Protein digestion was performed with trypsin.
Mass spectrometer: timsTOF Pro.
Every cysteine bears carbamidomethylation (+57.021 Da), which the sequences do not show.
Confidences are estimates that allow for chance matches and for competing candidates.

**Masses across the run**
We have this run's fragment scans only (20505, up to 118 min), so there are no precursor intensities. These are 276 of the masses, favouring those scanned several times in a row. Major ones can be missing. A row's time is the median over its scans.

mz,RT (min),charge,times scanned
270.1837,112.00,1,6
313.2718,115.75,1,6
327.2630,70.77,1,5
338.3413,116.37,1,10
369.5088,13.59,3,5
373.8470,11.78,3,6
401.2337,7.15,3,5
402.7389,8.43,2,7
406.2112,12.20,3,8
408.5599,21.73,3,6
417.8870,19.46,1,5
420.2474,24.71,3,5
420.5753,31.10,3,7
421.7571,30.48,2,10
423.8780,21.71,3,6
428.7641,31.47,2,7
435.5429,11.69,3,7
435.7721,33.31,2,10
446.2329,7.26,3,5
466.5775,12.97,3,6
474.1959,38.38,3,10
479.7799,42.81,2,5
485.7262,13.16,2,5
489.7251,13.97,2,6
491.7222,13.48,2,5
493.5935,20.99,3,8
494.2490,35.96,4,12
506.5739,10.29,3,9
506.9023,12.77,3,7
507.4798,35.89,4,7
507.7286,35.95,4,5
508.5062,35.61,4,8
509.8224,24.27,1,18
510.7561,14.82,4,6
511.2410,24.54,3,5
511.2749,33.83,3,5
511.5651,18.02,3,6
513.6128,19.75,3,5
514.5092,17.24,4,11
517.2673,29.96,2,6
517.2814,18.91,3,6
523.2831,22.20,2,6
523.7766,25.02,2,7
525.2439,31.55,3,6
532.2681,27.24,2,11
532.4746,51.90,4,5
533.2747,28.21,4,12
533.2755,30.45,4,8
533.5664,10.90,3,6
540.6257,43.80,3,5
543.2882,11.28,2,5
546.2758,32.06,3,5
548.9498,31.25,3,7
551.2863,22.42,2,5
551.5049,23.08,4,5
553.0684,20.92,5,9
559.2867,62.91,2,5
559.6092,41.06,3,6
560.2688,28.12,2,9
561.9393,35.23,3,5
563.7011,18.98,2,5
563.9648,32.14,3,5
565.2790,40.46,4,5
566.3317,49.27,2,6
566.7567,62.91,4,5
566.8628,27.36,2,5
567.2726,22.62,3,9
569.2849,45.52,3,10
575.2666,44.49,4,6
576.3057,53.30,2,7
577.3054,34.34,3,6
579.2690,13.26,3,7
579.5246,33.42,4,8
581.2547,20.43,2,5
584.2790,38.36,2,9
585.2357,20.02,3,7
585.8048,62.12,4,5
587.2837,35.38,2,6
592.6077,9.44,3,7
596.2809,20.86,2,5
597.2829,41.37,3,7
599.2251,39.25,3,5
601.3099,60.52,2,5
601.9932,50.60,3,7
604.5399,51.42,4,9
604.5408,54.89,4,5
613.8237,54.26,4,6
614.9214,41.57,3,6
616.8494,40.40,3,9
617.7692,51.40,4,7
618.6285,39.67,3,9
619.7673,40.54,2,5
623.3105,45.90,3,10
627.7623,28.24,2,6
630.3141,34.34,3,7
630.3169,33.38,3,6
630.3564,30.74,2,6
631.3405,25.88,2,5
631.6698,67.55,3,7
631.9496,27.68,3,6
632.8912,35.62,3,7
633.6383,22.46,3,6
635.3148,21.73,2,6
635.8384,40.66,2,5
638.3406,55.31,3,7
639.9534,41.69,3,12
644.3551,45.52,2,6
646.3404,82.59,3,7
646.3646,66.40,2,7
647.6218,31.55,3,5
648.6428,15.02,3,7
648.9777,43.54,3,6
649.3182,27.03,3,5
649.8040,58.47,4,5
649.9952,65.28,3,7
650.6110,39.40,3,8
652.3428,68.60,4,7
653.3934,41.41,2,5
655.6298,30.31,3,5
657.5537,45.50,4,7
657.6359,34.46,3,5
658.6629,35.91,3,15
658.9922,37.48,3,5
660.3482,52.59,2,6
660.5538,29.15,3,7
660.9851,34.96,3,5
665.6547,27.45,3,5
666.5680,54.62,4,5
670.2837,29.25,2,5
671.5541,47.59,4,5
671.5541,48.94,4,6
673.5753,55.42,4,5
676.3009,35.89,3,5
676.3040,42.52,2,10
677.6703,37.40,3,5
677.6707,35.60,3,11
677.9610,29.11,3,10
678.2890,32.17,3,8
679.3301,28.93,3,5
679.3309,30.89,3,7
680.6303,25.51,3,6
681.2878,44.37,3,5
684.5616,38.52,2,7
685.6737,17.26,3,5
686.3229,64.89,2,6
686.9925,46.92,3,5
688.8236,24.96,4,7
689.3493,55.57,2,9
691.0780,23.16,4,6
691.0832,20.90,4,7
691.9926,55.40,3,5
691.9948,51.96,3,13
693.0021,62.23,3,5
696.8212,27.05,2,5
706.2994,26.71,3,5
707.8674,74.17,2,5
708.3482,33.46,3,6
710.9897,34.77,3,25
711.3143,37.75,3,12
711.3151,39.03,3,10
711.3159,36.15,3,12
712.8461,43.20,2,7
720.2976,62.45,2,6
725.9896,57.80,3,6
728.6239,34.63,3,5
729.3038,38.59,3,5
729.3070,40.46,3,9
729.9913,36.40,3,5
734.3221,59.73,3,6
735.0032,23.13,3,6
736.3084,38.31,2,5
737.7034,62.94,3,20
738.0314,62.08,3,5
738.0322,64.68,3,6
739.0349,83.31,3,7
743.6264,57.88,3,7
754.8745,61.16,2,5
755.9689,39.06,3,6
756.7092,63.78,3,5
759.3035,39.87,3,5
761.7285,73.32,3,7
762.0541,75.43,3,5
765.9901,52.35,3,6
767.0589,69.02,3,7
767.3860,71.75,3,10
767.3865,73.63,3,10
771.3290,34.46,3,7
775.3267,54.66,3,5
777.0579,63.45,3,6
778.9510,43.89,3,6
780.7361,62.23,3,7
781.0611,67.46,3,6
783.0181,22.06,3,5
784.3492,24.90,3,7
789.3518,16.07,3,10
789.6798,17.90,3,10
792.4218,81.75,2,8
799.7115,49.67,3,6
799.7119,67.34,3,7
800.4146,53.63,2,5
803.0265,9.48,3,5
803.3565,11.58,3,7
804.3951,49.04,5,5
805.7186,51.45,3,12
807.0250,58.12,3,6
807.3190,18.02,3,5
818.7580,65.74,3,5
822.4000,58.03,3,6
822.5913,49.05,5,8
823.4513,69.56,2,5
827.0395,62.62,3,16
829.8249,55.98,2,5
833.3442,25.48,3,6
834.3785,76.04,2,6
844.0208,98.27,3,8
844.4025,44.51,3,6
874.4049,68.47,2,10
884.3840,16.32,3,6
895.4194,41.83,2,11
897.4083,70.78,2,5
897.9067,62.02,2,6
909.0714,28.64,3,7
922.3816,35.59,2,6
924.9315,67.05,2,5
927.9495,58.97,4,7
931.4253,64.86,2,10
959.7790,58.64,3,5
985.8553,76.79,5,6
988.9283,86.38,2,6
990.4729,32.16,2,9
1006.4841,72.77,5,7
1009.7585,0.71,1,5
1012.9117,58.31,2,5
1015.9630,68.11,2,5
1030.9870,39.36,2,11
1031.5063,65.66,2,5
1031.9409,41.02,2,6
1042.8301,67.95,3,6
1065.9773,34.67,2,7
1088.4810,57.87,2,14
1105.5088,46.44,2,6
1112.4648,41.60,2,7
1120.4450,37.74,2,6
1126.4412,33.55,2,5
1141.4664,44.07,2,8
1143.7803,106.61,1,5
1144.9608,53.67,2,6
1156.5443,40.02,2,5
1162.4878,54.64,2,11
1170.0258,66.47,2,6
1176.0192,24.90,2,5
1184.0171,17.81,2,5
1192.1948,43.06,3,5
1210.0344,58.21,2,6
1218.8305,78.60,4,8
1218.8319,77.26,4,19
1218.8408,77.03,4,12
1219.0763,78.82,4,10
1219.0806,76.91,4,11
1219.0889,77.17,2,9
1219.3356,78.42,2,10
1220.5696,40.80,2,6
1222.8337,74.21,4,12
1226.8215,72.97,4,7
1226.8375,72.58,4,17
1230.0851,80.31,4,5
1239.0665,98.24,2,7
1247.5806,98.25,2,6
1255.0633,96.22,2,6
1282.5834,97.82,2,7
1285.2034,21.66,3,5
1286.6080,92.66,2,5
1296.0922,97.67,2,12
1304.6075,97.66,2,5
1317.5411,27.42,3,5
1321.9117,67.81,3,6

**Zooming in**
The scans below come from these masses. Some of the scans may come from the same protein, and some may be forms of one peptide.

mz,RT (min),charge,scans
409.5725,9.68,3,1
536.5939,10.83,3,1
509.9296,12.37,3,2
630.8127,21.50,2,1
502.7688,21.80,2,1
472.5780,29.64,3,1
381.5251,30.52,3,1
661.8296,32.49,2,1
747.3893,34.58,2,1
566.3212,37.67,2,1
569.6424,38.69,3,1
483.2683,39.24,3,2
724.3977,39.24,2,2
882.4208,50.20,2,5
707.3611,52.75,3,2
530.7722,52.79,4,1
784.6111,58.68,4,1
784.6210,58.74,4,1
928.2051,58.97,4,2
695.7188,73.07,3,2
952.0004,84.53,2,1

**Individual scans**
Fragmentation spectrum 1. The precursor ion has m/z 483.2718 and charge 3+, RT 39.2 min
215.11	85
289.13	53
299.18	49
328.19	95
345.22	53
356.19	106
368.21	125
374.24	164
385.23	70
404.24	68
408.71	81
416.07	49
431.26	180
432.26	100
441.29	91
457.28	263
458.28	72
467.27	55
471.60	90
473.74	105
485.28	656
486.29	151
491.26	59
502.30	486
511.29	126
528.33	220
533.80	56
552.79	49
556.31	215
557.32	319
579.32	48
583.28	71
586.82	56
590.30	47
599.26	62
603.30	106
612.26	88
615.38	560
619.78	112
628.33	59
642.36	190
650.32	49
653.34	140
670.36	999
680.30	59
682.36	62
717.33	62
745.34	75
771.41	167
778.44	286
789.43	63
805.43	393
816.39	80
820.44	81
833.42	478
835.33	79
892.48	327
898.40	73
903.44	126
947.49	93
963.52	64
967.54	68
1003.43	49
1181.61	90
Fragment ions: 374.24: y4 | 431.26: y5 | 502.30: y6 | 615.38: y7 | 778.44: y8 | 892.48: y9 | 963.52: y10 | 299.18: b3 | 485.28: b5 | 556.31: b6 | 670.36: b7 | 833.42: b8 | 467.27: b5-H2O | 653.34: b7-NH3 | 816.39: b8-NH3 | 408.71: b8-NH3 2+ | 457.28: a5 | 528.33: a6 | 642.36: a7 | 805.43: a8
Proposed sequence: RAASVANYLAGGGIK
Reliability: near certain, 99%

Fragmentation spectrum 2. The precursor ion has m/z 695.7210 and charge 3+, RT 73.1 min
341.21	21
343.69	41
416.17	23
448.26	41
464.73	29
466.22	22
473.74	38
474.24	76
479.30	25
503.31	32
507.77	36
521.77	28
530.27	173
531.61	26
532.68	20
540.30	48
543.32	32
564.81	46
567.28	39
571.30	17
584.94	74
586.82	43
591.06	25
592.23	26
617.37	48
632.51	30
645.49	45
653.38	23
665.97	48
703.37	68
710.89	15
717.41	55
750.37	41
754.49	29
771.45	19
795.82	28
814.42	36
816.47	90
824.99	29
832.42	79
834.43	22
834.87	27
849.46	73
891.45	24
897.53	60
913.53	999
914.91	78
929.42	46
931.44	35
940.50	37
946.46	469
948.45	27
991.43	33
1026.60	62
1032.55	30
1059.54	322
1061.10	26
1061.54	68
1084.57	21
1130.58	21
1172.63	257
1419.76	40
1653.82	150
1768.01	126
Fragment ions: 816.47: y6 | 913.53: y7 | 1026.60: y8 | 946.46: b8 | 1059.54: b9 | 1172.63: b10 | 448.26: y7-H2O 2+ | 929.42: b8-NH3
Proposed sequence: DNVQTFQLLLPEDRRLK
Reliability: likely, 75%
Next best: another sequence or form (long shot, 25%)

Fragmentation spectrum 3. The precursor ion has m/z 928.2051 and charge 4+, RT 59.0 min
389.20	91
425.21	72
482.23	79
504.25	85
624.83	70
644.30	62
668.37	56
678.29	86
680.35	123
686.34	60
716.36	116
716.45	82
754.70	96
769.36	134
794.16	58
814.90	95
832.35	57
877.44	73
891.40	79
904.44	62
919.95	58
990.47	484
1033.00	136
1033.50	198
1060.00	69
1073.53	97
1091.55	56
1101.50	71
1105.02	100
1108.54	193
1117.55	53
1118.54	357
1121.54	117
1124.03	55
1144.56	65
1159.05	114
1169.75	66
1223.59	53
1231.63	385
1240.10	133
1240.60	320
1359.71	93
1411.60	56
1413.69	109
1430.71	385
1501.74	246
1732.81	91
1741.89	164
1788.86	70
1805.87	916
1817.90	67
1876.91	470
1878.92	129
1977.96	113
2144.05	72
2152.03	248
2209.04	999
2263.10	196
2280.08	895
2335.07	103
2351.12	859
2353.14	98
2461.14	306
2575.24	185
Fragment ions: 1805.87: y17 | 1876.91: y18 | 1977.96: y19 | 1033.00: y20 2+ | 2152.03: y21 | 2209.04: y22 | 1105.02: y22 2+ | 2280.08: y23 | 2351.12: y24 | 1240.10: y25 2+ | 678.29: b5 | 891.40: b7 | 990.47: b8 | 1118.54: b9 | 1231.63: b10 | 680.35: b11 2+ | 1430.71: b12 | 1501.74: b13 | 1732.81: b16 | 1788.86: y17-NH3 | 2263.10: y23-NH3 | 2461.14: y25-H2O | 2575.24: y26-NH3 | 1101.50: b9-NH3 | 1413.69: b12-NH3 | 814.90: b15-NH3 2+ | 425.21: PNVN internal | 1033.50: y20 2+ iso1 | 1240.60: y25 2+ iso1
Proposed sequence: RM[Oxidation]YPNVNVQIQAAGSSTAPPALTEGTSNFGPM[Oxidation]SRK
Reliability: very likely, 90%

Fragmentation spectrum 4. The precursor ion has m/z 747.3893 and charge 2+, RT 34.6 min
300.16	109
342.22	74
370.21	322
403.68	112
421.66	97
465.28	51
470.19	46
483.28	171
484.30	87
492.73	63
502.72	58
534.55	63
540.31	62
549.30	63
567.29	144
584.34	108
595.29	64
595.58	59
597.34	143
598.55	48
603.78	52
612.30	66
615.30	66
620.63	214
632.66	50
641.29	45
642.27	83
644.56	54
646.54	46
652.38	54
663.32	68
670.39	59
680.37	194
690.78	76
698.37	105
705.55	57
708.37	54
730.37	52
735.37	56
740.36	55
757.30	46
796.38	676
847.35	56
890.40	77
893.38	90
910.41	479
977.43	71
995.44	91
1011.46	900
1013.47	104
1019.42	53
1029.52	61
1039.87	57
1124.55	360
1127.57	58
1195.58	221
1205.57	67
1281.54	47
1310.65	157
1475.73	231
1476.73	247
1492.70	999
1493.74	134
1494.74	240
Fragment ions: 612.30: y5 | 796.38: y7 | 910.41: y8 | 1011.46: y9 | 1124.55: y10 | 1195.58: y11 | 370.21: b4 | 483.28: b5 | 584.34: b6 | 698.37: b7 | 893.38: y8-NH3 | 465.28: b5-H2O | 680.37: b7-H2O | 670.39: a7 | 1493.74: precursor | 1494.74: precursor iso1
Proposed sequence: ALNALTNPSTNSYK
Reliability: very likely, 90%

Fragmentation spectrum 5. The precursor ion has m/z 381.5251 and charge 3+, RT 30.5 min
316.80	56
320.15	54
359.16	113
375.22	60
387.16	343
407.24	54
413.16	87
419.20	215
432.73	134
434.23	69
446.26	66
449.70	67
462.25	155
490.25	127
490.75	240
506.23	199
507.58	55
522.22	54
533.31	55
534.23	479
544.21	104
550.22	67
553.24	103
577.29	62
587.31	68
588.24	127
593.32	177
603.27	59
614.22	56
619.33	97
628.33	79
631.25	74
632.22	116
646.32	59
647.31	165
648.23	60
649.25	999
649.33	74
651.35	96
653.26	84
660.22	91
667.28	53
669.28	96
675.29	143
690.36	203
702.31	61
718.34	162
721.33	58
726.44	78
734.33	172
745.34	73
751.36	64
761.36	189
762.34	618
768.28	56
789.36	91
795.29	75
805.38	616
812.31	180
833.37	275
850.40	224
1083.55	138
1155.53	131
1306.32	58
Fragment ions: 446.26: y4 | 593.32: y5 | 375.22: y6 2+ | 432.73: y7 2+ | 490.25: y8 2+ | 550.22: b4 | 812.31: b6 | 795.29: b6-NH3
Proposed sequence: YDDRFDLAK
Reliability: very likely, 90%

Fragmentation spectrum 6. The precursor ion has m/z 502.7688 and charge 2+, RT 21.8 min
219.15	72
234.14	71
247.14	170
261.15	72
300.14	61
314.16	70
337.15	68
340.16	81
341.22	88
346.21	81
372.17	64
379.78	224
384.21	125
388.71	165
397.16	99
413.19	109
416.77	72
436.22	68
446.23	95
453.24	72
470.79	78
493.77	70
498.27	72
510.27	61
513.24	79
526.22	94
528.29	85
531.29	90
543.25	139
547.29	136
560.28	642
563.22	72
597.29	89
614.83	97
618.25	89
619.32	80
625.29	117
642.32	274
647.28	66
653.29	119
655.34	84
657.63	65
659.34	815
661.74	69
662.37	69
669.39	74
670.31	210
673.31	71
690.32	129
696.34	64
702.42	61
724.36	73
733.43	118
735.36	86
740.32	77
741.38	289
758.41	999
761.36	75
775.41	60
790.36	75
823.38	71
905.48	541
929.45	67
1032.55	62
Fragment ions: 261.15: y2 | 446.23: y4 | 560.28: y5 | 659.34: y6 | 758.41: y7 | 905.48: y8 | 453.24: y8 2+ | 247.14: b2 | 346.21: b3 | 543.25: y5-NH3 | 642.32: y6-NH3 | 741.38: y7-NH3 | 219.15: a2 | 493.77: precursor-H2O 2+
Proposed sequence: VFVVNANNK
Reliability: very likely, 90%

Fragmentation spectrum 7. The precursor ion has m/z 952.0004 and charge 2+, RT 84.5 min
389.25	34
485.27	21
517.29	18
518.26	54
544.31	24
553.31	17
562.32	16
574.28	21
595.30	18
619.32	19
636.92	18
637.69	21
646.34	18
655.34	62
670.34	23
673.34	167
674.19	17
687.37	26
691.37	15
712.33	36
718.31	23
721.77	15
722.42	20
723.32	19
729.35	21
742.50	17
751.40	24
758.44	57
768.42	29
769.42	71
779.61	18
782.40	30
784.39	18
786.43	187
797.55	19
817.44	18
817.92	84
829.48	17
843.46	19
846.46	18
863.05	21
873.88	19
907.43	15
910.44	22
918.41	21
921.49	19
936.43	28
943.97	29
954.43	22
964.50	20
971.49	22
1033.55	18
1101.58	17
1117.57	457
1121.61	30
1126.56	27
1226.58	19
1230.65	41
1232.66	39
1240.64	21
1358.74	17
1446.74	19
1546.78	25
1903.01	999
Fragment ions: 389.25: y3 | 517.29: y5 | 1117.57: y11 | 1230.65: y12 | 1358.74: y13 | 1546.78: y15 | 817.44: y16 2+ | 673.34: b7 | 786.43: b8 | 1126.56: b12 | 646.34: y6-H2O | 655.34: b7-H2O | 768.42: b8-H2O | 769.42: b8-NH3 | 758.44: a8 | 1903.01: precursor
Proposed sequence: LGVSTSQIPGGEIFGALEK
Reliability: very likely, 90%

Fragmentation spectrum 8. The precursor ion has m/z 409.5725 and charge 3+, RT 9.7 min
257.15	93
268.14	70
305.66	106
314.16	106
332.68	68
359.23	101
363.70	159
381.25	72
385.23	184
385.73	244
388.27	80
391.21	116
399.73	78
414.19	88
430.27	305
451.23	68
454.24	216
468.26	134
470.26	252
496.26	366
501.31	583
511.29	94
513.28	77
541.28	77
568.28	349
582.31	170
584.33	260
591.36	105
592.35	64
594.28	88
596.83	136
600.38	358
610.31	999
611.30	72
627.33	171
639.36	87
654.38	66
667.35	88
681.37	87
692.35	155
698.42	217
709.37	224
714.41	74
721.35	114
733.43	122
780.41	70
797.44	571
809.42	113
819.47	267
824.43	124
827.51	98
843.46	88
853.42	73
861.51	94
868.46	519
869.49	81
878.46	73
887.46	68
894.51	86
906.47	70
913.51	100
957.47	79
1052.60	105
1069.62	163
Fragment ions: 359.23: y3 | 430.27: y4 | 501.31: y5 | 600.38: y6 | 714.41: y7 | 843.46: y8 | 513.28: b4 | 257.15: b4 2+ | 627.33: b5 | 314.16: b5 2+ | 363.70: b6 2+ | 797.44: b7 | 868.46: b8 | 470.26: b9 2+ | 1052.60: b10 | 496.26: b4-NH3 | 610.31: b5-NH3 | 305.66: b5-NH3 2+ | 709.37: b6-NH3 | 780.41: b7-NH3
Proposed sequence: RRAENVAAALR
Reliability: near certain, 99%

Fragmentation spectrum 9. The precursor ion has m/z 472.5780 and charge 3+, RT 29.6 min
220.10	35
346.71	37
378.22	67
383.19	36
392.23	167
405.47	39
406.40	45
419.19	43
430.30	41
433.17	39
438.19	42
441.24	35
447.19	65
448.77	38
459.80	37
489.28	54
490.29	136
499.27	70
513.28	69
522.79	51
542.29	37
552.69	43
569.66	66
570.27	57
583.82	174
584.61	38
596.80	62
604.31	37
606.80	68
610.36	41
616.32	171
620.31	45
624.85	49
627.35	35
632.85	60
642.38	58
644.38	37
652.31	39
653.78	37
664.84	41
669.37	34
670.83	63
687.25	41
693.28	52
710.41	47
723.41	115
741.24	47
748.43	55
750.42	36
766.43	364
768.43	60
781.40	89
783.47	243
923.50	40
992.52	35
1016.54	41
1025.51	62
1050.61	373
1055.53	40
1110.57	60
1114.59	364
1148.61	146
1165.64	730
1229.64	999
Fragment ions: 783.47: y7 | 392.23: y7 2+ | 448.77: y8 2+ | 1114.59: y10 | 1229.64: y11 | 499.27: y4-NH3 | 669.37: y6-NH3 | 766.43: y7-NH3 | 606.80: y11-NH3 2+ | 447.19: DSMI internal
Proposed sequence: SVDSMIPIGRGQR
Reliability: very likely, 85%
Next best: another sequence or form (long shot, 15%)

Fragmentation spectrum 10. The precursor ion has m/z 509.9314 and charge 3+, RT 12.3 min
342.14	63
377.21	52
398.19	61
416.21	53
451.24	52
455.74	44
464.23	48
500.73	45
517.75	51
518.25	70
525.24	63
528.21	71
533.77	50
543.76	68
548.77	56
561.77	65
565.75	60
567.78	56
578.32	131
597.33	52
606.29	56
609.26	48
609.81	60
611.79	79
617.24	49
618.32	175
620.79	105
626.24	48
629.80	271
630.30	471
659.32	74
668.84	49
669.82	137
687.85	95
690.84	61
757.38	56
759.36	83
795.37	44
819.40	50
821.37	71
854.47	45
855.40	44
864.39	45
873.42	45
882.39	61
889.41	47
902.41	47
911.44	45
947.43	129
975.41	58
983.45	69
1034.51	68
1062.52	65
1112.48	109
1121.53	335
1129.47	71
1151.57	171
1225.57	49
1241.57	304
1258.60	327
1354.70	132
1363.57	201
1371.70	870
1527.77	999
Fragment ions: 464.23: y4 | 821.37: y7 | 1034.51: y9 | 517.75: y9 2+ | 1121.53: y10 | 1258.60: y11 | 629.80: y11 2+ | 1371.70: y12 | 1151.57: b11 | 1241.57: y11-NH3 | 620.79: y11-H2O 2+ | 819.40: b8-NH3 | 567.78: b11-NH3 2+ | 1527.77: precursor
Proposed sequence: GVIHSGREDLSTEK
Reliability: very likely, 90%

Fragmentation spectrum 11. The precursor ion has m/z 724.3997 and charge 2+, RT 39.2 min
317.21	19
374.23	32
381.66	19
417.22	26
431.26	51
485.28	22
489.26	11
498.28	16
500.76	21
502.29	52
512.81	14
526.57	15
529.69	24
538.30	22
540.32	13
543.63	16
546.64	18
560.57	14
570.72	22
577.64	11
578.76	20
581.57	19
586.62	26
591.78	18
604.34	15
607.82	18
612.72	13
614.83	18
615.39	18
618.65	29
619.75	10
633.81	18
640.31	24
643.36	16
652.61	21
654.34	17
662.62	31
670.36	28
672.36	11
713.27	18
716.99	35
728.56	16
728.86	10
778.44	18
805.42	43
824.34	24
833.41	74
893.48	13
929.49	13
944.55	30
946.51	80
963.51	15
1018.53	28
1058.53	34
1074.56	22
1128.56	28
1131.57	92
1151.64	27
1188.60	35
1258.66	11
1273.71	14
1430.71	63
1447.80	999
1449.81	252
The same neutral mass as scan 1, in a different charge state and at about the same time. The peaks in common include that scan's b7, b8, y4, y5, y6, y7, y8 and y10.
Fragment ions: 317.21: y3 | 374.23: y4 | 431.26: y5 | 502.29: y6 | 615.39: y7 | 778.44: y8 | 963.51: y10 | 485.28: b5 | 670.36: b7 | 833.41: b8 | 417.22: b8 2+ | 946.51: b9 | 1074.56: b11 | 1131.57: b12 | 1188.60: b13 | 538.30: b6-H2O | 929.49: b9-NH3 | 500.76: b10-NH3 2+ | 805.42: a8 | 1447.80: precursor
Proposed sequence: RAASVANYLAGGGIK
Reliability: near certain, 99%

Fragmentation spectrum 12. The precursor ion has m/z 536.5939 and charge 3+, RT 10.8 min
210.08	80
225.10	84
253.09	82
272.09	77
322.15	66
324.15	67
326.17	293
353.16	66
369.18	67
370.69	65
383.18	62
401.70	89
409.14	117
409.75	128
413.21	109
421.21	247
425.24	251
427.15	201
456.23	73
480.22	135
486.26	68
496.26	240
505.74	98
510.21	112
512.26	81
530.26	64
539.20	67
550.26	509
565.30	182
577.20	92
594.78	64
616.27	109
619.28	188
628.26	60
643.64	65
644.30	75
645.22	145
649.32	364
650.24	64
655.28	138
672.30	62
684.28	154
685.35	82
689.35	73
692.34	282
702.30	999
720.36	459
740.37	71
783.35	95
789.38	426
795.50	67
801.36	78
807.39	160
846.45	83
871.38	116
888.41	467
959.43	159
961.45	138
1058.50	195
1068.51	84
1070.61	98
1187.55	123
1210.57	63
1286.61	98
Fragment ions: 413.21: y3 | 702.30: y6 | 801.36: y7 | 888.41: y8 | 959.43: y9 | 480.22: y9 2+ | 1058.50: y10 | 1187.55: y11 | 1286.61: y12 | 692.34: y13 2+ | 225.10: b2 | 322.15: b3 | 421.21: b4 | 550.26: b5 | 649.32: b6 | 720.36: b7 | 807.39: b8 | 684.28: y6-H2O | 783.35: y7-H2O | 871.38: y8-NH3 | 789.38: b8-H2O | 253.09: DH internal | 326.17: PVE internal | 425.24: PVEV internal | 427.15: SSDH internal
Proposed sequence: SHPVEVASVSSDHEK
Reliability: near certain, 99%

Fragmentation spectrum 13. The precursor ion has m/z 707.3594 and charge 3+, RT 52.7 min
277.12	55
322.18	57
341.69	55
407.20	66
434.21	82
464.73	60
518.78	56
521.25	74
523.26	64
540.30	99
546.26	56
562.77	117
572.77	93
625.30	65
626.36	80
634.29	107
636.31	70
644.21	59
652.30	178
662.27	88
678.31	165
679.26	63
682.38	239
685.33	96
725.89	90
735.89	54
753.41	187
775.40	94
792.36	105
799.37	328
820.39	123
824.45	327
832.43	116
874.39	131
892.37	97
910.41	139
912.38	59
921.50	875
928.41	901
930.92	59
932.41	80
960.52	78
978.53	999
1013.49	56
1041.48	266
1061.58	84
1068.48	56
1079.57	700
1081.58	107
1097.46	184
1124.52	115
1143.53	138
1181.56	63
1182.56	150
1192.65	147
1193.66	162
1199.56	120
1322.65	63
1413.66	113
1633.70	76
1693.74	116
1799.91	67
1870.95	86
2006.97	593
Fragment ions: 682.38: y6 | 341.69: y6 2+ | 753.41: y7 | 824.45: y8 | 921.50: y9 | 978.53: y10 | 1079.57: y11 | 540.30: y11 2+ | 1192.65: y12 | 2006.97: y19 | 322.18: b3 | 523.26: b5 | 652.30: b6 | 799.37: b7 | 928.41: b8 | 1041.48: b9 | 521.25: b9 2+ | 1199.56: b11 | 874.39: b17 2+ | 930.92: b18 2+ | 960.52: y10-H2O | 725.89: y14-H2O 2+ | 634.29: b6-H2O | 910.41: b8-H2O | 1124.52: b10-H2O | 562.77: b10-H2O 2+ | 1181.56: b11-H2O | 1013.49: a9 | 434.21: PAAGH internal | 1193.66: y12 iso1
Proposed sequence: LHANSEFEITGPAAGHDLLK
Reliability: near certain, 99%

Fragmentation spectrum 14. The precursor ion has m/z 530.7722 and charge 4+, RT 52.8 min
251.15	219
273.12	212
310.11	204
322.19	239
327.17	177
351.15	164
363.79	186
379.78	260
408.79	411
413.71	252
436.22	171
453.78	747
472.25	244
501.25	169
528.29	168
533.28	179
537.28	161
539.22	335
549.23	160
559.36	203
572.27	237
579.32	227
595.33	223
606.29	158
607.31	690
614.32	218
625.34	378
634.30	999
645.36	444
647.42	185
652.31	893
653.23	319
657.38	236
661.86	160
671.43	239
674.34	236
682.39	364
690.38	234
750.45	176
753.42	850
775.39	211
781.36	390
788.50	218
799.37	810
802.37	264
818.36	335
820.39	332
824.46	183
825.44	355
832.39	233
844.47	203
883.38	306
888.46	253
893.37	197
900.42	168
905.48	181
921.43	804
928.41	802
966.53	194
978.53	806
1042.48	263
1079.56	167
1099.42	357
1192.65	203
The same neutral mass as scan 13, at another charge and at about the same time. Shared peaks include scan 13's b6, b7, b8, y6, y7, y8, y10 and y12.
Fragment ions: 682.39: y6 | 753.42: y7 | 824.46: y8 | 978.53: y10 | 1192.65: y12 | 533.28: y15 3+ | 251.15: b2 | 322.19: b3 | 652.31: b6 | 799.37: b7 | 928.41: b8 | 634.30: b6-H2O | 781.36: b7-H2O | 900.42: a8 | 273.12: ANS internal | 310.11: GHD internal | 327.17: TGPA internal
Proposed sequence: LHANSEFEITGPAAGHDLLK
Reliability: near certain, 99%

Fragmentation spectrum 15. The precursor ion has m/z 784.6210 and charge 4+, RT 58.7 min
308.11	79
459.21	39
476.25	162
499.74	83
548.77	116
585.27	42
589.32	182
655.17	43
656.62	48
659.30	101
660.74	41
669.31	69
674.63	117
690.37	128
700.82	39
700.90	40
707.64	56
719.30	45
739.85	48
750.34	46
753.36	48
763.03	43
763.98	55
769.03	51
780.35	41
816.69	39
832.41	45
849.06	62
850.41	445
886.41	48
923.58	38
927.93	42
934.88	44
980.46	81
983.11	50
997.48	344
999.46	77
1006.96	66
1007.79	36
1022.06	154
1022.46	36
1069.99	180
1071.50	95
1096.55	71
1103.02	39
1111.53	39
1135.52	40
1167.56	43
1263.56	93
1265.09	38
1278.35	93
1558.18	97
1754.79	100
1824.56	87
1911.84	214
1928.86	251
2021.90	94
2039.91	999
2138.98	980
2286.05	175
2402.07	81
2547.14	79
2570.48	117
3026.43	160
Fragment ions: 476.25: y4 | 589.32: y5 | 690.37: y6 | 850.41: y7 | 997.48: y8 | 1096.55: y9 | 548.77: y9 2+ | 585.27: b15 3+ | 927.93: b16 2+ | 1911.84: b17 | 2039.91: b18 | 2138.98: b19 | 1069.99: b19 2+ | 2286.05: b20 | 2547.14: b22 | 459.21: y4-NH3 | 832.41: y7-H2O | 980.46: y8-NH3 | 2021.90: b18-H2O | 1265.09: b22-H2O 2+
Proposed sequence: ATTM[Oxidation]DRPEWITHNPSTGQVFCTLTNNK
Reliability: very likely, 90%

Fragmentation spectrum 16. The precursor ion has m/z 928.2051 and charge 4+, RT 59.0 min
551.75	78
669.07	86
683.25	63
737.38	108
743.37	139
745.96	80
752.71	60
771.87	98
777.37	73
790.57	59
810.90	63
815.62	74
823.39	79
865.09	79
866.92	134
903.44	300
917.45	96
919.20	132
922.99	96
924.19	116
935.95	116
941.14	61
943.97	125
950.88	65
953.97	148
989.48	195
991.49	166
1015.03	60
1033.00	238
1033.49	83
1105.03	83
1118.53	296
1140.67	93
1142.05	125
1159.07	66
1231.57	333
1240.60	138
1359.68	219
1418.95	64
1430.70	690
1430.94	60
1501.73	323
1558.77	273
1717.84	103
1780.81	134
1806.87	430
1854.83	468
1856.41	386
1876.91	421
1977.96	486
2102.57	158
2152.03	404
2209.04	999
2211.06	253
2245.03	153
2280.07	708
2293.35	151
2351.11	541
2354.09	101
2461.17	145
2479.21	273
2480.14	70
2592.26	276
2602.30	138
The same precursor as scan 3 and at about the same time. The peaks in common include that scan's y18, y19, y20 2+, y21, y22, y22 2+, y23 and y24.
Fragment ions: 903.44: y17 2+ | 1876.91: y18 | 1977.96: y19 | 989.48: y19 2+ | 1033.00: y20 2+ | 2152.03: y21 | 2209.04: y22 | 1105.03: y22 2+ | 2280.07: y23 | 2351.11: y24 | 2592.26: y26 | 777.37: b6 | 1118.53: b9 | 1359.68: b11 | 1430.70: b12 | 1558.77: b14 | 866.92: b16 2+ | 917.45: b17 2+ | 2461.17: y25-H2O | 1231.57: y25-NH3 2+ | 943.97: b18-H2O 2+
Proposed sequence: RM[Oxidation]YPNVNVQIQAAGSSTAPPALTEGTSNFGPM[Oxidation]SRK
Reliability: very likely, 90%

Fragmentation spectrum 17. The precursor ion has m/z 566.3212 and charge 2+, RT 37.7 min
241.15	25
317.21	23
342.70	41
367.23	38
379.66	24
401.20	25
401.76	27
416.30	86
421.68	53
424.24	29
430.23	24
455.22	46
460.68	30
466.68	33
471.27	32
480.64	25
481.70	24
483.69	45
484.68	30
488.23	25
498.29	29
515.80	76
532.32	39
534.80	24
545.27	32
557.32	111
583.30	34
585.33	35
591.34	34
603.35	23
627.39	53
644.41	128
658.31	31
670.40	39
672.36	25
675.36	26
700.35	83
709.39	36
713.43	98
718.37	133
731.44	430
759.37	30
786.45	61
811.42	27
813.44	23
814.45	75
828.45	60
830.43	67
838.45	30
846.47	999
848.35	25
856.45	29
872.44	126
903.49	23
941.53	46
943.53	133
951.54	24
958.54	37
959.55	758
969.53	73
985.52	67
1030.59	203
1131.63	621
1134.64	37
Fragment ions: 416.30: y3 | 644.41: y5 | 731.44: y6 | 846.47: y7 | 959.55: y8 | 1030.59: y9 | 515.80: y9 2+ | 401.20: b4 | 488.23: b5 | 872.44: b8 | 985.52: b9 | 627.39: y5-NH3 | 713.43: y6-H2O | 828.45: y7-H2O | 941.53: y8-H2O | 471.27: y8-H2O 2+ | 583.30: b6-H2O | 557.32: precursor-H2O 2+ | 1131.63: precursor
Proposed sequence: TALDSLDRIK
Reliability: near certain, 99%

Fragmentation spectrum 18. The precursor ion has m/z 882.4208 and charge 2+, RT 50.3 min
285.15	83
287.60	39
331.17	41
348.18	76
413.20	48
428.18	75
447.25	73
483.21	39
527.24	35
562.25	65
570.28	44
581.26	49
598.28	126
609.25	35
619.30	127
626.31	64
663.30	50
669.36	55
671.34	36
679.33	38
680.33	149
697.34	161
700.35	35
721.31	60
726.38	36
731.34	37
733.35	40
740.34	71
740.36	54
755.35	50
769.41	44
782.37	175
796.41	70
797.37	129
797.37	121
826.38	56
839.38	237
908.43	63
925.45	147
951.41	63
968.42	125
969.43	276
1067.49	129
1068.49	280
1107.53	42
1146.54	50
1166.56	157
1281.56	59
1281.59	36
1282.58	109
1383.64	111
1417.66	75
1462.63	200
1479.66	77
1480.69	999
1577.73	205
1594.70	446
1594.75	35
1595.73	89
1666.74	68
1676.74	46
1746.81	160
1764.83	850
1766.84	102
Fragment ions: 348.18: y3 | 447.25: y4 | 619.30: y6 | 782.37: y7 | 839.38: y8 | 968.42: y9 | 1067.49: y10 | 1166.56: y11 | 1281.59: y12 | 1479.66: y14 | 740.36: y14 2+ | 797.37: y15 2+ | 285.15: b3 | 598.28: b6 | 697.34: b7 | 796.41: b8 | 925.45: b9 | 731.34: y14-H2O 2+ | 581.26: b6-NH3 | 679.33: b7-H2O | 680.33: b7-NH3 | 908.43: b9-NH3 | 570.28: a6 | 413.20: PTDV internal
Proposed sequence: VANPTDVVEGYGDVSNK
Reliability: near certain, 99%

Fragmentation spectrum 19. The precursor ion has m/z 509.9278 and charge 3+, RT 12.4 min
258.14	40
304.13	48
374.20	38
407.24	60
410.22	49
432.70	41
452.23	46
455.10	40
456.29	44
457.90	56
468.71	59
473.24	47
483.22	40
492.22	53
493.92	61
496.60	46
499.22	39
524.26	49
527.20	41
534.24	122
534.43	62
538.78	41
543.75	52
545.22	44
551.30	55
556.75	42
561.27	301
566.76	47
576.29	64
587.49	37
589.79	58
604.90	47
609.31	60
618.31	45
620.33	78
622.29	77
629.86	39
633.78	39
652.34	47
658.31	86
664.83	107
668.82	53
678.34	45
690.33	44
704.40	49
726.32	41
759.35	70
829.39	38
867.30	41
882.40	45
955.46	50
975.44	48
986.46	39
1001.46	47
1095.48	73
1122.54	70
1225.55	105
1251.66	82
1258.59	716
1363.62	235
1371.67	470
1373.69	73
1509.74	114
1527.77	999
Fragment ions: 561.27: y10 2+ | 1258.59: y11 | 1371.67: y12 | 407.24: b4 | 576.29: b11 2+ | 258.14: y2-H2O | 524.26: b10-NH3 2+ | 618.31: b12-NH3 2+ | 1527.77: precursor
Proposed sequence: GVIHSGREDLSTEK
Reliability: very likely, 90%

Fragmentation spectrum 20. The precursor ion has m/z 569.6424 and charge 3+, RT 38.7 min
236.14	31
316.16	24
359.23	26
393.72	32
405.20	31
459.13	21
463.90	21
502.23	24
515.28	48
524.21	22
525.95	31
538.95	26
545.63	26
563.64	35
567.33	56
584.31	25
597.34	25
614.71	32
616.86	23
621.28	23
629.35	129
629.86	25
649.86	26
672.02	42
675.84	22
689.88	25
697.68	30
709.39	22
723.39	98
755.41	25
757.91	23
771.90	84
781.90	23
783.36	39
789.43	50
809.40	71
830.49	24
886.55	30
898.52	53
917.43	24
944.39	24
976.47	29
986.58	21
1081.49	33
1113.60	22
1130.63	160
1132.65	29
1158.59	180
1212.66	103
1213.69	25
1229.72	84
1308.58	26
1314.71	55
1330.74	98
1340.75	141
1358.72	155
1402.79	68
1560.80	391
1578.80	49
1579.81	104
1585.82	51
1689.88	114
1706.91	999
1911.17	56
Fragment ions: 809.40: y7 | 405.20: y7 2+ | 898.52: b8 | 629.35: b11 2+ | 723.39: b13 2+ | 1560.80: b14 | 1340.75: b12-H2O | 771.90: b14-H2O 2+ | 563.64: precursor-H2O 3+ | 1706.91: precursor
Proposed sequence: NRSASIRIPYVTSDK
Reliability: very likely, 90%

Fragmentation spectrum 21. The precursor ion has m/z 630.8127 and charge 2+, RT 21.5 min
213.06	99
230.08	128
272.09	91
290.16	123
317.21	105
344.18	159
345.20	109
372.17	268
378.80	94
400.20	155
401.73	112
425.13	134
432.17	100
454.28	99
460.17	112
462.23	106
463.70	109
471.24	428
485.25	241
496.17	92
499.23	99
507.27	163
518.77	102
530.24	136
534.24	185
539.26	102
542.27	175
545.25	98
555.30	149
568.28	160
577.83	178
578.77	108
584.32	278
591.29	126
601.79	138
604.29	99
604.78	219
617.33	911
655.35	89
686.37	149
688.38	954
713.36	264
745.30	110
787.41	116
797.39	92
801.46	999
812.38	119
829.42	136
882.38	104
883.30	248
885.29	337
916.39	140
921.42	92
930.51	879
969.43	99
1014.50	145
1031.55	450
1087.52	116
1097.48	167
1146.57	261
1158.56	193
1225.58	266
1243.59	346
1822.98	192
Fragment ions: 317.21: y3 | 454.28: y4 | 617.33: y5 | 688.38: y6 | 801.46: y7 | 930.51: y8 | 1031.55: y9 | 1146.57: y10 | 230.08: b2 | 460.17: b4 | 507.27: y9-H2O 2+ | 463.70: b8-H2O 2+ | 1097.48: b10-NH3 | 432.17: a4 | 344.18: TEL internal | 372.17: AYH internal | 400.20: YHV internal | 471.24: AYHV internal | 485.25: LAYH internal
Proposed sequence: NDTELAYHVAK
Reliability: near certain, 99%

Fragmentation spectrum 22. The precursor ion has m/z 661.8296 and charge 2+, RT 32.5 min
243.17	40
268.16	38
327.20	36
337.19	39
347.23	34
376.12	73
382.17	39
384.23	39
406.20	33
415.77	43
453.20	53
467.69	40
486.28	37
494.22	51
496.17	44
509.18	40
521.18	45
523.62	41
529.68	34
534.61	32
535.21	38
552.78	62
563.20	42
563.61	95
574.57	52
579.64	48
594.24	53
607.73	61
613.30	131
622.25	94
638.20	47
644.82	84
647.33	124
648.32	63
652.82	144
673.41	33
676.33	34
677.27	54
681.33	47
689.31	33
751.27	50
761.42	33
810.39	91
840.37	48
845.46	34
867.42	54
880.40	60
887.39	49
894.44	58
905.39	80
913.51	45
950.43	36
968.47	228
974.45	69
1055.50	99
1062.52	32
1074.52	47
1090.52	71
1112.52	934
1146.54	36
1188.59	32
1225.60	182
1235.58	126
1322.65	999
Fragment ions: 347.23: y3 | 647.33: y6 | 810.39: y7 | 968.47: y9 | 1055.50: y10 | 1112.52: y11 | 1225.60: y12 | 613.30: y12 2+ | 268.16: b3 | 676.33: b7 | 905.39: b9 | 337.19: b4-H2O | 887.39: b9-H2O | 652.82: precursor-H2O 2+ | 1322.65: precursor
Proposed sequence: PIGSSAYNDALSK
Reliability: near certain, 99%

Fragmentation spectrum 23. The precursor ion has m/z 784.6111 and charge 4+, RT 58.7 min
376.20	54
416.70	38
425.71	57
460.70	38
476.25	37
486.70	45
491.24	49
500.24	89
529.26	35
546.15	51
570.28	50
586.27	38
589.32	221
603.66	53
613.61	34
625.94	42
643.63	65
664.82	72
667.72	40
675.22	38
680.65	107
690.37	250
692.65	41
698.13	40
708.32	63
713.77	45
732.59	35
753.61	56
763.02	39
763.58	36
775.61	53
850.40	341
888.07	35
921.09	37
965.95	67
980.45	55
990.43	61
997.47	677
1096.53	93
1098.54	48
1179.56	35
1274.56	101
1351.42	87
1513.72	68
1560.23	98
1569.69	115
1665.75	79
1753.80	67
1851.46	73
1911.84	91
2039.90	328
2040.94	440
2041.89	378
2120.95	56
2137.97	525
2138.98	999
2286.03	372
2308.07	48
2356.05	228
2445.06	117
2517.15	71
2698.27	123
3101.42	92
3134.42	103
The same precursor as scan 15 and at about the same time. Recurring here: scan 15's b19, b20, y4, y5, y6, y7, y8 and y9.
Fragment ions: 476.25: y4 | 589.32: y5 | 690.37: y6 | 850.40: y7 | 425.71: y7 2+ | 997.47: y8 | 1096.53: y9 | 1569.69: b13 | 1753.80: b15 | 1911.84: b17 | 2039.90: b18 | 680.65: b18 3+ | 2138.98: b19 | 2286.03: b20 | 921.09: b24 3+ | 416.70: y7-H2O 2+ | 980.45: y8-NH3 | 2698.27: y23-NH3 | 2120.95: b19-H2O | 570.28: PSTGQV internal
Proposed sequence: ATTM[Oxidation]DRPEWITHNPSTGQVFCTLTNNK
Reliability: very likely, 90%

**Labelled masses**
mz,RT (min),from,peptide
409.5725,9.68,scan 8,RRAENVAAALR
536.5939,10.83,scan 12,SHPVEVASVSSDHEK
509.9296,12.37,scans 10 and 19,GVIHSGREDLSTEK
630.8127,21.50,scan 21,NDTELAYHVAK
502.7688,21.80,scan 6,VFVVNANNK
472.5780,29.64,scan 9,SVDSMIPIGRGQR
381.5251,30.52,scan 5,YDDRFDLAK
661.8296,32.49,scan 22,PIGSSAYNDALSK
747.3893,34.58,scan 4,ALNALTNPSTNSYK
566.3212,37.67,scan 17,TALDSLDRIK
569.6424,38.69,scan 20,NRSASIRIPYVTSDK
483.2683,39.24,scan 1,RAASVANYLAGGGIK
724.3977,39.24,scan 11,RAASVANYLAGGGIK
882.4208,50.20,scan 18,VANPTDVVEGYGDVSNK
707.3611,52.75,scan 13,LHANSEFEITGPAAGHDLLK
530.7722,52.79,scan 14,LHANSEFEITGPAAGHDLLK
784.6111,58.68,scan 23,ATTM[Oxidation]DRPEWITHNPSTGQVFCTLTNNK
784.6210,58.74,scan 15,ATTM[Oxidation]DRPEWITHNPSTGQVFCTLTNNK
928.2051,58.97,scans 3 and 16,RM[Oxidation]YPNVNVQIQAAGSSTAPPALTEGTSNFGPM[Oxidation]SRK
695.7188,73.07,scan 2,DNVQTFQLLLPEDRRLK (uncertain)
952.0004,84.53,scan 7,LGVSTSQIPGGEIFGALEK